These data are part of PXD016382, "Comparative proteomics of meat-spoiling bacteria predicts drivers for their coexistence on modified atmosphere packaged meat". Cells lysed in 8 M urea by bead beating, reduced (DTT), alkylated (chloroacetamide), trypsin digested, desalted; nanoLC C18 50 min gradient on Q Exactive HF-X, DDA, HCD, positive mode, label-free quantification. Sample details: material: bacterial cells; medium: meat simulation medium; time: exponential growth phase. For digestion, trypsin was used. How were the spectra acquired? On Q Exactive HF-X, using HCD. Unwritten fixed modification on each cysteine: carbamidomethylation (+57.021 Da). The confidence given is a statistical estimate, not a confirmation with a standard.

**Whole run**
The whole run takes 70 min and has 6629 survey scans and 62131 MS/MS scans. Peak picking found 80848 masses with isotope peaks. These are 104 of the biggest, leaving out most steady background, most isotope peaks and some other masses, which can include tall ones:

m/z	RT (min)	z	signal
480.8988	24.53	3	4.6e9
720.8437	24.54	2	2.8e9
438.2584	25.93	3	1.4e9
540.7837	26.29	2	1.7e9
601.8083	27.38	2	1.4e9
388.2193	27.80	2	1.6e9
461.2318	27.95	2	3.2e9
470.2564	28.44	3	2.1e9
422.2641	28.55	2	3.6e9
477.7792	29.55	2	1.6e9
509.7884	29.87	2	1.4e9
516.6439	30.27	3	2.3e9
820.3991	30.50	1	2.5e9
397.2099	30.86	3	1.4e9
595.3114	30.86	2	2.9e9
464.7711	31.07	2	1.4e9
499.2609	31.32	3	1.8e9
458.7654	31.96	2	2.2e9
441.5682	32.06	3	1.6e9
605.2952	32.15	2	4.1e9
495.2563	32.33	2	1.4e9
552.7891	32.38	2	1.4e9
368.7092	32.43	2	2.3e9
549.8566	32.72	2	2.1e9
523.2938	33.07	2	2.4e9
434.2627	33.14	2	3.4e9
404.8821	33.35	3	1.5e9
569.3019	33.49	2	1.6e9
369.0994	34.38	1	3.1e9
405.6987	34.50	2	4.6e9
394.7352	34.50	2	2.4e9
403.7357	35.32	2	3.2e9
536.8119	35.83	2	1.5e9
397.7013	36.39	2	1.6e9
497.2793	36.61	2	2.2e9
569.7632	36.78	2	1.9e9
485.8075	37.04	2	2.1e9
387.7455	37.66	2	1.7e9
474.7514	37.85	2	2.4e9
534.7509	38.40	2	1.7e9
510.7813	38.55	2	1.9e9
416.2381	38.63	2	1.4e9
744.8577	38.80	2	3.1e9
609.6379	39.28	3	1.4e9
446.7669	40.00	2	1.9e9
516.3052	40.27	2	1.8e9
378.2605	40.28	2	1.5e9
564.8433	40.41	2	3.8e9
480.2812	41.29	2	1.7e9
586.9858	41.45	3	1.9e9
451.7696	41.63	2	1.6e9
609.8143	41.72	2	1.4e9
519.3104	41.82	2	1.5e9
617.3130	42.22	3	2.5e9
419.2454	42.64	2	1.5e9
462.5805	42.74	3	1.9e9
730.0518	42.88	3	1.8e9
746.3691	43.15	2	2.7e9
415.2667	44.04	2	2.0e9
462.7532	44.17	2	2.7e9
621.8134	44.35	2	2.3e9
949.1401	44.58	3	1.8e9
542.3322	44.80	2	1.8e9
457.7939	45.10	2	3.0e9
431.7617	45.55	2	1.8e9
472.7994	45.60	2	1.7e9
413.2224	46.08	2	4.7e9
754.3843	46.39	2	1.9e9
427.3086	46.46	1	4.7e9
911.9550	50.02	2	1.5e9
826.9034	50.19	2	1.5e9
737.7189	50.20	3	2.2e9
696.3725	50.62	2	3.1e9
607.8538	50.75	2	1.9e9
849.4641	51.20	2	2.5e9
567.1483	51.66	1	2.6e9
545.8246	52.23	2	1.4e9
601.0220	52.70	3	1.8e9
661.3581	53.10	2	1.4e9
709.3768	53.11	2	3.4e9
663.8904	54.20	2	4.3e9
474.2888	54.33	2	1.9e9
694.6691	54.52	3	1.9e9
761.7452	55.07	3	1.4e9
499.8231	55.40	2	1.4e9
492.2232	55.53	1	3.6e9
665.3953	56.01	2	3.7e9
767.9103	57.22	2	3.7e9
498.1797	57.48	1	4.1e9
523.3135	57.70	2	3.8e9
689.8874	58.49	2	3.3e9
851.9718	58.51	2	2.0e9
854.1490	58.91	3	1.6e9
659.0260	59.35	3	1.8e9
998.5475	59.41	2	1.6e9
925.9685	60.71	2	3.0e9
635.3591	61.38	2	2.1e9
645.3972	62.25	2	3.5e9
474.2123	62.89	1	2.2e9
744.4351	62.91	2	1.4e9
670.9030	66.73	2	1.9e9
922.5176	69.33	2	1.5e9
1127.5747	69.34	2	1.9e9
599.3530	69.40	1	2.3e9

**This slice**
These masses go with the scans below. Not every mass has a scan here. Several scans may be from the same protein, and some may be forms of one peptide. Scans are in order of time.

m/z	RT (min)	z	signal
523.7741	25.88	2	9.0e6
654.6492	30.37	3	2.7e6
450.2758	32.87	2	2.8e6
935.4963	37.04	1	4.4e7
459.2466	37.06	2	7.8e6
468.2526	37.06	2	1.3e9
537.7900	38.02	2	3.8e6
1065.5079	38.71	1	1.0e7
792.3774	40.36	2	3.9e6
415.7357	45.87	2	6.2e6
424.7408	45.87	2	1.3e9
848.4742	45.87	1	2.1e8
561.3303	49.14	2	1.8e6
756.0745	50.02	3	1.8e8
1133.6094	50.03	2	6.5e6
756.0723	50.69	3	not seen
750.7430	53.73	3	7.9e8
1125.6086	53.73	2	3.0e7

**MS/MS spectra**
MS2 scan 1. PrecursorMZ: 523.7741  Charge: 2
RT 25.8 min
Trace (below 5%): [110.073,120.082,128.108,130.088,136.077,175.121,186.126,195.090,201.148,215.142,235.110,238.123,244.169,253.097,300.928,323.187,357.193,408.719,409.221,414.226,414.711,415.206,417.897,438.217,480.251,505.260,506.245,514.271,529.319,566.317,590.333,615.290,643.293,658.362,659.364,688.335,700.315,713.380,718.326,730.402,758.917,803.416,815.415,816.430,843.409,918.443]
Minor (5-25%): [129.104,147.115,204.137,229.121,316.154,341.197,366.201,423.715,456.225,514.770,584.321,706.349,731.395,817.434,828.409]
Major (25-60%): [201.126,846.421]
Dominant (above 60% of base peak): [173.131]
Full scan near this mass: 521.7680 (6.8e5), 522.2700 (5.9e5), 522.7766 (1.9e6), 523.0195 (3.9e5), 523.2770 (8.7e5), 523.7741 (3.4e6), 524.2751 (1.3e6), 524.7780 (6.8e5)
Interpretation: SIDFKDHGK (very high, 99%)
Ion assignments:
mz,ion
110.07,immonium H
120.08,immonium F
129.10,y1-H2O
130.09,y1-NH3
147.12,y1
173.13,a2
186.13,y2-H2O
195.09,HG internal
201.13,b2
204.14,y2
229.12,ID internal
253.10,DH internal
316.15,b3
323.19,y3-H2O
341.20,y3
357.19,y6-H2O++
366.20,y6++
414.71,y7-H2O++
423.72,y7++
438.22,y4-H2O
456.23,y4
514.77,precursor-H2O++
566.32,y5-H2O
584.32,y5
688.34,b6-H2O
706.35,b6
713.38,y6-H2O
731.40,y6
815.42,a7
828.41,y7-H2O
843.41,b7
846.42,y7

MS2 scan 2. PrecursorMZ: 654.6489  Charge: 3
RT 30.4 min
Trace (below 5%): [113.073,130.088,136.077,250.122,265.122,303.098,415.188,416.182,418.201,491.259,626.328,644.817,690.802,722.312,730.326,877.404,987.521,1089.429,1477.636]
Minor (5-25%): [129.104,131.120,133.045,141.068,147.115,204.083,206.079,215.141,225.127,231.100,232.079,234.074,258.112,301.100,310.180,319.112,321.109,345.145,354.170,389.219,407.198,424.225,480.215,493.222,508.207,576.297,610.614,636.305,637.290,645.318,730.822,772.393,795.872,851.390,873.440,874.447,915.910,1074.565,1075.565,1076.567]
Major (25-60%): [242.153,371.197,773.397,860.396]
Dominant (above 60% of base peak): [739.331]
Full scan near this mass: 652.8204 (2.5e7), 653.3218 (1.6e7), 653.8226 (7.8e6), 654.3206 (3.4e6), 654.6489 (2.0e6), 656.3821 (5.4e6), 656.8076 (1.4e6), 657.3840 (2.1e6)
Interpretation: LQEIPSCETNREDNQK isolated at M+1 (high, 90%)
Ion assignments:
mz,ion
129.10,y1-H2O
130.09,y1-NH3
133.05,immonium C(cam)
147.12,y1
225.13,b2-NH3
242.15,b2
345.15,ETN internal
354.17,b3-NH3
371.20,b3
389.22,y3
690.80,y11++
730.33,y12-H2O++
730.82,y12-NH3++
739.33,y12++
795.87,y13++
851.39,y14-H2O++
860.40,y14++
915.91,y15-NH3++

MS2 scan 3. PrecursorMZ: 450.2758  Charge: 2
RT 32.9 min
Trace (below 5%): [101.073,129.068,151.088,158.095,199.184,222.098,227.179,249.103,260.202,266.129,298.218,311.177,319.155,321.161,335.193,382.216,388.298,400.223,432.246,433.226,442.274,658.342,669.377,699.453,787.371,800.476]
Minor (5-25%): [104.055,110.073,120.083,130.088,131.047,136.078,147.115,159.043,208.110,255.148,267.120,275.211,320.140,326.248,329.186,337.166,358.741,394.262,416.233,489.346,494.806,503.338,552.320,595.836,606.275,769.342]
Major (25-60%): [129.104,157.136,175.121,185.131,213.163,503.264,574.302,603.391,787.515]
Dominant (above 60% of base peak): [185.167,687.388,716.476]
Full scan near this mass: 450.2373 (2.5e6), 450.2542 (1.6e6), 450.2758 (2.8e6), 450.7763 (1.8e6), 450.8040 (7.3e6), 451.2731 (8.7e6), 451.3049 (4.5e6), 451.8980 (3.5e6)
Interpretation: VILASGSPR (very high, 99%)
Ion assignments:
mz,ion
158.10,y1-NH3
175.12,y1
185.17,a2
213.16,b2
255.15,y2-NH3
326.25,b3
329.19,LASG internal
335.19,y7-H2O++
416.23,y4
503.26,y5
574.30,y6
669.38,y7-H2O
687.39,y7
800.48,y8
Probably co-isolated: LALNTIKK (2+), giving y1 147.12, b2 185.13, y2 275.21, b3 298.22, y3 388.30, y4 489.35, y5 603.39, y6 716.48, y7 787.52

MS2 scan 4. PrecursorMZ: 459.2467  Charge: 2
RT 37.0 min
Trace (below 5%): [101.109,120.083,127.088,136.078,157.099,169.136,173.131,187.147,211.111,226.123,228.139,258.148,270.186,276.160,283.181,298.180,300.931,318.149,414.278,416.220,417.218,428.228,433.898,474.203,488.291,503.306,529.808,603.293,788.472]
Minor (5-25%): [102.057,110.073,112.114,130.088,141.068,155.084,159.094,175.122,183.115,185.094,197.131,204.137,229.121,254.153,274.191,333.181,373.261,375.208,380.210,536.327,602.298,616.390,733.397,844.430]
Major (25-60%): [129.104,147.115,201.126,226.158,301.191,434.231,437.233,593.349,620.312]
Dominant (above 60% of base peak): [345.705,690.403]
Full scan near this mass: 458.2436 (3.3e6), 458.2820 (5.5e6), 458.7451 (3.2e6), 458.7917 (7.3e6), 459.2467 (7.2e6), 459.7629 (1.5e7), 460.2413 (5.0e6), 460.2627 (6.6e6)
Interpretation: TT[Dehydrated]IWTGEK (moderate, 65%); T[Dehydrated]TIWTGEK (very low, 25%)
Ion assignments (first sequence):
mz,ion
101.11,immonium K
102.06,immonium E
129.10,y1-H2O
130.09,y1-NH3
147.12,y1
157.10,a2
159.09,immonium W
185.09,b2
258.15,y2-H2O
270.19,a3
276.16,y2
298.18,b3
333.18,y3
416.22,y4-H2O
434.23,y4
474.20,WTGE internal
602.30,y5-H2O
620.31,y5
733.40,y6

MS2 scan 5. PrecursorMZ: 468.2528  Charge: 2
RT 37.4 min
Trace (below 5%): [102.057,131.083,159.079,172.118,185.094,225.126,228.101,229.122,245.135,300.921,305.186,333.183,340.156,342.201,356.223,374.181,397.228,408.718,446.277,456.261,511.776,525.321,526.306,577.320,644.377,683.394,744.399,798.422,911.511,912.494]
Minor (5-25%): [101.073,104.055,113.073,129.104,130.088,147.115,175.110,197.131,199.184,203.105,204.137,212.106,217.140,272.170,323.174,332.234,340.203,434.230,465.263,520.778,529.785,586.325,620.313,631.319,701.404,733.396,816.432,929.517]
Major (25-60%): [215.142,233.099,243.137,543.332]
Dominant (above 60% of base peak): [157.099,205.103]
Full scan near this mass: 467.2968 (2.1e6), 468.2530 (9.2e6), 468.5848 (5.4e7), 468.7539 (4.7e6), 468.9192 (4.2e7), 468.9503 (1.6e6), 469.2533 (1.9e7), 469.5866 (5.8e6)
Interpretation: TTIWTGEK (high, 90%)
Ion assignments:
mz,ion
102.06,immonium E
129.10,y1-H2O
130.09,y1-NH3
147.12,y1
175.11,a2
185.09,b2-H2O
203.11,b2
333.18,y3
408.72,y7-H2O++
434.23,y4
620.31,y5
733.40,y6
816.43,y7-H2O
Probably co-isolated: TMIELDGTPNKGK (3+), giving y2 204.14, b2 233.10, y3 332.23, y4 446.28, y5 543.33, y6 644.38, y7 701.40, y9 929.52

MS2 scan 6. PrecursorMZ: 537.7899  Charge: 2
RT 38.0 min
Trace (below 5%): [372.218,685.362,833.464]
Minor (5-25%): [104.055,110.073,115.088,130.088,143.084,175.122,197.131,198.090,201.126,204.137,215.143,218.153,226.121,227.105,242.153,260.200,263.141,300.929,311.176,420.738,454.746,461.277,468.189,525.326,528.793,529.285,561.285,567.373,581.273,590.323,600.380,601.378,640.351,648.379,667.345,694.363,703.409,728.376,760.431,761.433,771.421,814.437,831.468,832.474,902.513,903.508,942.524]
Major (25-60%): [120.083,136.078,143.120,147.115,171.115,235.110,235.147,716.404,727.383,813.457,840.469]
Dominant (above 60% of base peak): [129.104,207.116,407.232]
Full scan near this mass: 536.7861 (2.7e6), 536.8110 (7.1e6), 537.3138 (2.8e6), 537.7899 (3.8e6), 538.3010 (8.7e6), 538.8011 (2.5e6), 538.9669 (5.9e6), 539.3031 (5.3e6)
Interpretation: SFLSDHQIK (very high, 99%)
Ion assignments:
mz,ion
110.07,immonium H
120.08,immonium F
129.10,y1-H2O
130.09,y1-NH3
147.12,y1
207.12,a2
235.11,b2
260.20,y2
420.74,y7++
468.19,SDHQ internal
525.33,y4
640.35,y5
727.38,y6
840.47,y7
Probably co-isolated: GIAASDGVAIAK (2+), giving b2 171.12, y2 218.15, b3 242.15, y8 760.43, y9 831.47, y10 902.51

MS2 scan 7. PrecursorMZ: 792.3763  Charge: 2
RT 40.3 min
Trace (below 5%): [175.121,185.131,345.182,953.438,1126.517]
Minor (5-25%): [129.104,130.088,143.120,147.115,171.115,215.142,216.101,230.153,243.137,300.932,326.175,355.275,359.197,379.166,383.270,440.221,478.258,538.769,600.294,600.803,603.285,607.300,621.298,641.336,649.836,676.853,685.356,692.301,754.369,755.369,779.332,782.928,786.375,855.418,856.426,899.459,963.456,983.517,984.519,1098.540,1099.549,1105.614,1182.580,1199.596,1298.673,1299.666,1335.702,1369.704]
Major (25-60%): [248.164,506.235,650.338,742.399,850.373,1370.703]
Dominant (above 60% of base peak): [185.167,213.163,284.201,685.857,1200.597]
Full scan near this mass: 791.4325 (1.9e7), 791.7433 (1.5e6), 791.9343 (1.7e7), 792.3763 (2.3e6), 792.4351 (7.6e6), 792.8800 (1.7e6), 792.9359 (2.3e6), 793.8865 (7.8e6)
Interpretation: EITNYIASGEPM[Oxidation]DK (very high, 99%)
Ion assignments:
mz,ion
129.10,y1-H2O
130.09,y1-NH3
147.12,y1
215.14,a2
243.14,b2
326.18,b3-H2O
345.18,y3-CH4SO
440.22,b4-H2O
506.24,y4
603.29,b5-H2O
621.30,b5
692.30,y6
779.33,y7
786.38,y8-CH4SO
850.37,y8
899.46,y9-CH4SO
963.46,y9
1126.52,y10
Probably co-isolated: VLAVTDKTFETETK (2+), giving b2 213.16, y2 248.16, b3 284.20, b4 383.27, y4 478.26, y5 607.30, y6 754.37, y7 855.42, y8 983.52, y9 1098.54, y10 1199.60, y11 1298.67, y12 1369.70

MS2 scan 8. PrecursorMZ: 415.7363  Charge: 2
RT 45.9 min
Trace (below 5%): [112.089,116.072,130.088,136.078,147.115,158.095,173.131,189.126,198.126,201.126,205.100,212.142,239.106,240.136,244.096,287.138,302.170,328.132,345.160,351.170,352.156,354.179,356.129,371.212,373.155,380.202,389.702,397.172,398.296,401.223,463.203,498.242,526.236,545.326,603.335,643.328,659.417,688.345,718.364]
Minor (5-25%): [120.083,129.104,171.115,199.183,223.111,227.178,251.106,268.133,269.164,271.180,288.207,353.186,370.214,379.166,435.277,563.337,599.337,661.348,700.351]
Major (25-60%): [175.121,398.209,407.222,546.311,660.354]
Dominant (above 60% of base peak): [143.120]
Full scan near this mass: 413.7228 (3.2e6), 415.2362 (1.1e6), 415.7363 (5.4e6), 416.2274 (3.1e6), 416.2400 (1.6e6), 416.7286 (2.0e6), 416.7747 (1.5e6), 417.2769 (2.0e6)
Interpretation: GID[Dehydrated]QFIR (high, 90%)
Ion assignments:
mz,ion
112.09,immonium R-NH3
120.08,immonium F
143.12,a2
158.10,y1-NH3
171.12,b2
175.12,y1
240.14,a3
268.13,b3
271.18,y2-NH3
288.21,y2
373.16,D[Dehydrated]QF internal
379.17,b4-NH3
407.22,precursor-NH3++
435.28,y3
526.24,b5-NH3
545.33,y4-H2O
546.31,y4-NH3
563.34,y4
643.33,y5-NH3
660.35,y5

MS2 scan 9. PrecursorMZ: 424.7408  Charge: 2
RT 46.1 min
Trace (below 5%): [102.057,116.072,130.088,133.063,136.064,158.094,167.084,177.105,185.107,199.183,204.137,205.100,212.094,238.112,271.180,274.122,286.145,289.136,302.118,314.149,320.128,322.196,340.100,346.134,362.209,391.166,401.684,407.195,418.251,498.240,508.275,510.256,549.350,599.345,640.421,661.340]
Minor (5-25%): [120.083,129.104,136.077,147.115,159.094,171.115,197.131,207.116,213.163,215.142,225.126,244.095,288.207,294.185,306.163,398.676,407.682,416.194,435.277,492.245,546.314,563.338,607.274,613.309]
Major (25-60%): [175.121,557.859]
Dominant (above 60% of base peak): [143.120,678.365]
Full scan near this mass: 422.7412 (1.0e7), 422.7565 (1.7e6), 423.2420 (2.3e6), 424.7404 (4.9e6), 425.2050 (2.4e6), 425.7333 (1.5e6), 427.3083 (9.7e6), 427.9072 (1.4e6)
Compared with scan 8, the neutral mass is about 18.01 Da heavier. Recurring here: scan 8's b2, y1, y2, y3 and y4. Moved by the same mass: scan 8's b3 to 286.15, y5 to 678.37.
Interpretation: GIDQFIR (very high, 98%)
Ion assignments:
mz,ion
120.08,immonium F
143.12,a2
158.09,y1-NH3
171.12,b2
175.12,y1
244.10,DQ internal
271.18,y2-NH3
286.15,b3
288.21,y2
391.17,DQF internal
418.25,y3-NH3
435.28,y3
546.31,y4-NH3
563.34,y4
661.34,y5-NH3
678.37,y5

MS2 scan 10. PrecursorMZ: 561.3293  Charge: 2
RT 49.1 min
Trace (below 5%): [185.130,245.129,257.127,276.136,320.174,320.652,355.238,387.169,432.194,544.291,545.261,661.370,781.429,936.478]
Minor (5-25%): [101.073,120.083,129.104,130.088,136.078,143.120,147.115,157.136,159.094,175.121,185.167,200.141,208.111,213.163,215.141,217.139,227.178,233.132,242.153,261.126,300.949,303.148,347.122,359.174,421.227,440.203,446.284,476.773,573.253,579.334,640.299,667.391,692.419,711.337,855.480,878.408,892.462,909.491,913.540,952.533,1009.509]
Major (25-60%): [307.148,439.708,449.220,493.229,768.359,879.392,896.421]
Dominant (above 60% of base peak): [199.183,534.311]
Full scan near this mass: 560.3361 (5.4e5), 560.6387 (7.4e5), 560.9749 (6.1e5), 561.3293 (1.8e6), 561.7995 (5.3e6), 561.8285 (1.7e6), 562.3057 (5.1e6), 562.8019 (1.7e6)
Interpretation: IVQNPFLYK (high, 85%)
Ion assignments:
mz,ion
101.07,immonium Q
120.08,immonium F
129.10,y1-H2O
130.09,y1-NH3
136.08,immonium Y
147.12,y1
185.17,a2
213.16,b2
534.31,b5-H2O
667.39,y5
781.43,y6
892.46,y7-NH3
909.49,y7

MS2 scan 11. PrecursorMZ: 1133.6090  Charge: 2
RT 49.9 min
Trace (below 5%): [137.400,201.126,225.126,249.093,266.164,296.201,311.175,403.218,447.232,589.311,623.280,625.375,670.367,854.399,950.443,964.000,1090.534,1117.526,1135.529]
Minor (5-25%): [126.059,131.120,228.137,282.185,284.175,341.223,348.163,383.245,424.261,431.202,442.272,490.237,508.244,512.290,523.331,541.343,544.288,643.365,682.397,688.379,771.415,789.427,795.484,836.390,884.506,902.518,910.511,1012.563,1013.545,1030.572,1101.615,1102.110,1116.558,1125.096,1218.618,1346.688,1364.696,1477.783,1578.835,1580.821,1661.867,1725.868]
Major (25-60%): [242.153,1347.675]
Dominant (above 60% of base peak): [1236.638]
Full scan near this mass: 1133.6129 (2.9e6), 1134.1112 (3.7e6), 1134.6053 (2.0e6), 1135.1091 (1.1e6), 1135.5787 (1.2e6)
Interpretation: LQVTVM[Oxidation]TIQPNDDIGLEVHK (very high, 99%)
Ion assignments:
mz,ion
201.13,VT internal
225.13,b2-NH3
228.14,QV internal
242.15,b2
249.09,M[Oxidation]T internal
266.16,y2-H2O
284.18,y2
341.22,b3
348.16,TVM[Oxidation] internal
383.25,y3
424.26,b4-H2O
442.27,b4
447.23,VTVM[Oxidation] internal
490.24,M[Oxidation]TIQ internal
512.29,y4
523.33,b5-H2O
541.34,b5
625.38,y5
670.37,b6-H2O
682.40,y6
688.38,b6
771.42,b7-H2O
789.43,b7
795.48,y7
884.51,b8-H2O
902.52,b8
910.51,y8
1012.56,b9-H2O
1013.55,b9-NH3
1030.57,b9
1125.10,precursor-NH3++
1218.62,y11-H2O
1236.64,y11
1346.69,y12-H2O
1347.68,y12-NH3
1364.70,y12
1477.78,y13
1578.84,y14
1661.87,y15-CH4SO
1725.87,y15

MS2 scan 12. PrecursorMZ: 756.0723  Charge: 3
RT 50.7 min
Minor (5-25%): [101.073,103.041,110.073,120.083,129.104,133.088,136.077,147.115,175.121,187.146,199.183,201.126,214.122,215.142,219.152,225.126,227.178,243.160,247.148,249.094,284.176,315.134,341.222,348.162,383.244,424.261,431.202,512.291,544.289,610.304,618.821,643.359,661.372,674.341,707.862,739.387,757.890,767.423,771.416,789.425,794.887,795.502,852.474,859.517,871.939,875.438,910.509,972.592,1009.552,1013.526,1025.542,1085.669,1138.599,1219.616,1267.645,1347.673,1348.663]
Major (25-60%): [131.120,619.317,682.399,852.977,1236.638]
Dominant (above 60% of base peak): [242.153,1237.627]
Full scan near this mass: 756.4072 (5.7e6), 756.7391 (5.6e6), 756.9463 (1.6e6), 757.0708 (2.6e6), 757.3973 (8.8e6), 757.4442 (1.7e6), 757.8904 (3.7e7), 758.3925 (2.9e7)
Same neutral mass as scan 11, at another charge. Shared peaks include scan 11's b3, b7, y2, y3, y4, y6, y8 and y11.
Interpretation: LQVTVM[Oxidation]TIQPNDDIGLEVHK (very high, 99%)
Ion assignments:
mz,ion
101.07,immonium Q
110.07,immonium H
129.10,y1-H2O
147.12,y1
187.15,TI-CO internal
201.13,VT internal
215.14,TI internal
225.13,b2-NH3
242.15,b2
249.09,M[Oxidation]T internal
284.18,y2
341.22,b3
348.16,TVM[Oxidation] internal
383.24,y3
424.26,b4-H2O
512.29,y4
610.30,y11-NH3++
618.82,y11++
619.32,y11++ 13C
674.34,y12-NH3++
682.40,y6
739.39,y13++
771.42,b7-H2O
789.43,b7
910.51,y8
1025.54,y9
1219.62,y11-NH3
1236.64,y11
1347.67,y12-NH3

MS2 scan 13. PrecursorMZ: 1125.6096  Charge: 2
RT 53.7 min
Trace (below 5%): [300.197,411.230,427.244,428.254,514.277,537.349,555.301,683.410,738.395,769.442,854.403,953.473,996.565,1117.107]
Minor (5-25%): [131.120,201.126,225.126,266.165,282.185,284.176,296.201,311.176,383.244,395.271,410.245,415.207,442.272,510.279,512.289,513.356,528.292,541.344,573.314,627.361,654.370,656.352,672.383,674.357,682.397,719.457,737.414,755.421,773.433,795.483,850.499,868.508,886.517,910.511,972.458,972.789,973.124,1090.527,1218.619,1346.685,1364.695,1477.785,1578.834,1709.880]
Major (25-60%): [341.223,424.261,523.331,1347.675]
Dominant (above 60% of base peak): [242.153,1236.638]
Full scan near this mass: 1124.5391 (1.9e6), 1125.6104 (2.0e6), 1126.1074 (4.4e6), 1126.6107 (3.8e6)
Relative to scan 12, the neutral mass is about 15.99 Da lighter. Shared peaks include that scan's b2, b3, y2, y3, y4, y6, y8 and y11. Shifted by that mass: scan 12's b7 to 773.43.
Interpretation: LQVTVMTIQPNDDIGLEVHK (very high, 99%)
Ion assignments:
mz,ion
201.13,VT internal
225.13,b2-NH3
242.15,b2
266.17,y2-H2O
282.19,VTV-H2O internal
284.18,y2
300.20,VTV internal
341.22,b3
383.24,y3
424.26,b4-H2O
428.25,QVTV internal
442.27,b4
512.29,y4
523.33,b5-H2O
541.34,b5
654.37,b6-H2O
672.38,b6
682.40,y6
755.42,b7-H2O
773.43,b7
795.48,y7
868.51,b8-H2O
886.52,b8
910.51,y8
996.57,b9-H2O
1218.62,y11-H2O
1236.64,y11
1346.69,y12-H2O
1347.68,y12-NH3
1364.70,y12
1477.79,y13
1578.83,y14
1709.88,y15

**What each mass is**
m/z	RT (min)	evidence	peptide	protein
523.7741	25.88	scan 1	SIDFKDHGK	Cupin type-2 domain-containing protein (A0A1Z5AYQ9)
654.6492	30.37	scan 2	LQEIPSCETNREDNQK isolated at M+1	Cobalamin adenosyltransferase (A0AAW9JVZ9)
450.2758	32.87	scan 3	VILASGSPR	dTTP/UTP pyrophosphatase (A0AAW9JXD6)
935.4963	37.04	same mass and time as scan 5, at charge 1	TTIWTGEK	Cupin type-2 domain-containing protein (A0A1Z5AYQ9)
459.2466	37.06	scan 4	TT[Dehydrated]IWTGEK (site uncertain)	Cupin type-2 domain-containing protein (A0A1Z5AYQ9)
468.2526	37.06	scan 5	TTIWTGEK	Cupin type-2 domain-containing protein (A0A1Z5AYQ9)
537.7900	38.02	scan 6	SFLSDHQIK	Cobalamin adenosyltransferase (A0AAW9JVZ9)
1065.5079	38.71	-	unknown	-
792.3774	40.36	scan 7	EITNYIASGEPM[Oxidation]DK	dTTP/UTP pyrophosphatase (A0AAW9JXD6)
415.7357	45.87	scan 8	GID[Dehydrated]QFIR	Cupin type-2 domain-containing protein (A0A1Z5AYQ9)
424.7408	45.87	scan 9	GIDQFIR	Cupin type-2 domain-containing protein (A0A1Z5AYQ9)
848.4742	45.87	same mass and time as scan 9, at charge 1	GIDQFIR	Cupin type-2 domain-containing protein (A0A1Z5AYQ9)
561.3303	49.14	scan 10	IVQNPFLYK	Cobalamin adenosyltransferase (A0AAW9JVZ9)
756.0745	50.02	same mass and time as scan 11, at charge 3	LQVTVM[Oxidation]TIQPNDDIGLEVHK	Cupin type-2 domain-containing protein (A0A1Z5AYQ9)
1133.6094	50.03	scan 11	LQVTVM[Oxidation]TIQPNDDIGLEVHK	Cupin type-2 domain-containing protein (A0A1Z5AYQ9)
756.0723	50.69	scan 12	LQVTVM[Oxidation]TIQPNDDIGLEVHK	Cupin type-2 domain-containing protein (A0A1Z5AYQ9)
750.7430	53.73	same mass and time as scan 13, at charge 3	LQVTVMTIQPNDDIGLEVHK	Cupin type-2 domain-containing protein (A0A1Z5AYQ9)
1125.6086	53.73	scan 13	LQVTVMTIQPNDDIGLEVHK	Cupin type-2 domain-containing protein (A0A1Z5AYQ9)

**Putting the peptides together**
- Scans 1, 4, 5, 8, 9, 11, 12 and 13: 4 peptides of Cupin type-2 domain-containing protein (BN424_mp0067, A0A1Z5AYQ9). These scans cover residues 2-10 and 29-63 of its 135 residues.
- Scans 2, 6 and 10: 3 peptides of Cobalamin adenosyltransferase (RAK27_04085, A0AAW9JVZ9). These scans cover residues 38-62 and 75-83 of its 244 residues.
- Scans 3 and 7: 2 peptides of dTTP/UTP pyrophosphatase (RAK27_06435, A0AAW9JXD6). These scans cover residues 3-11 and 131-144 of its 192 residues.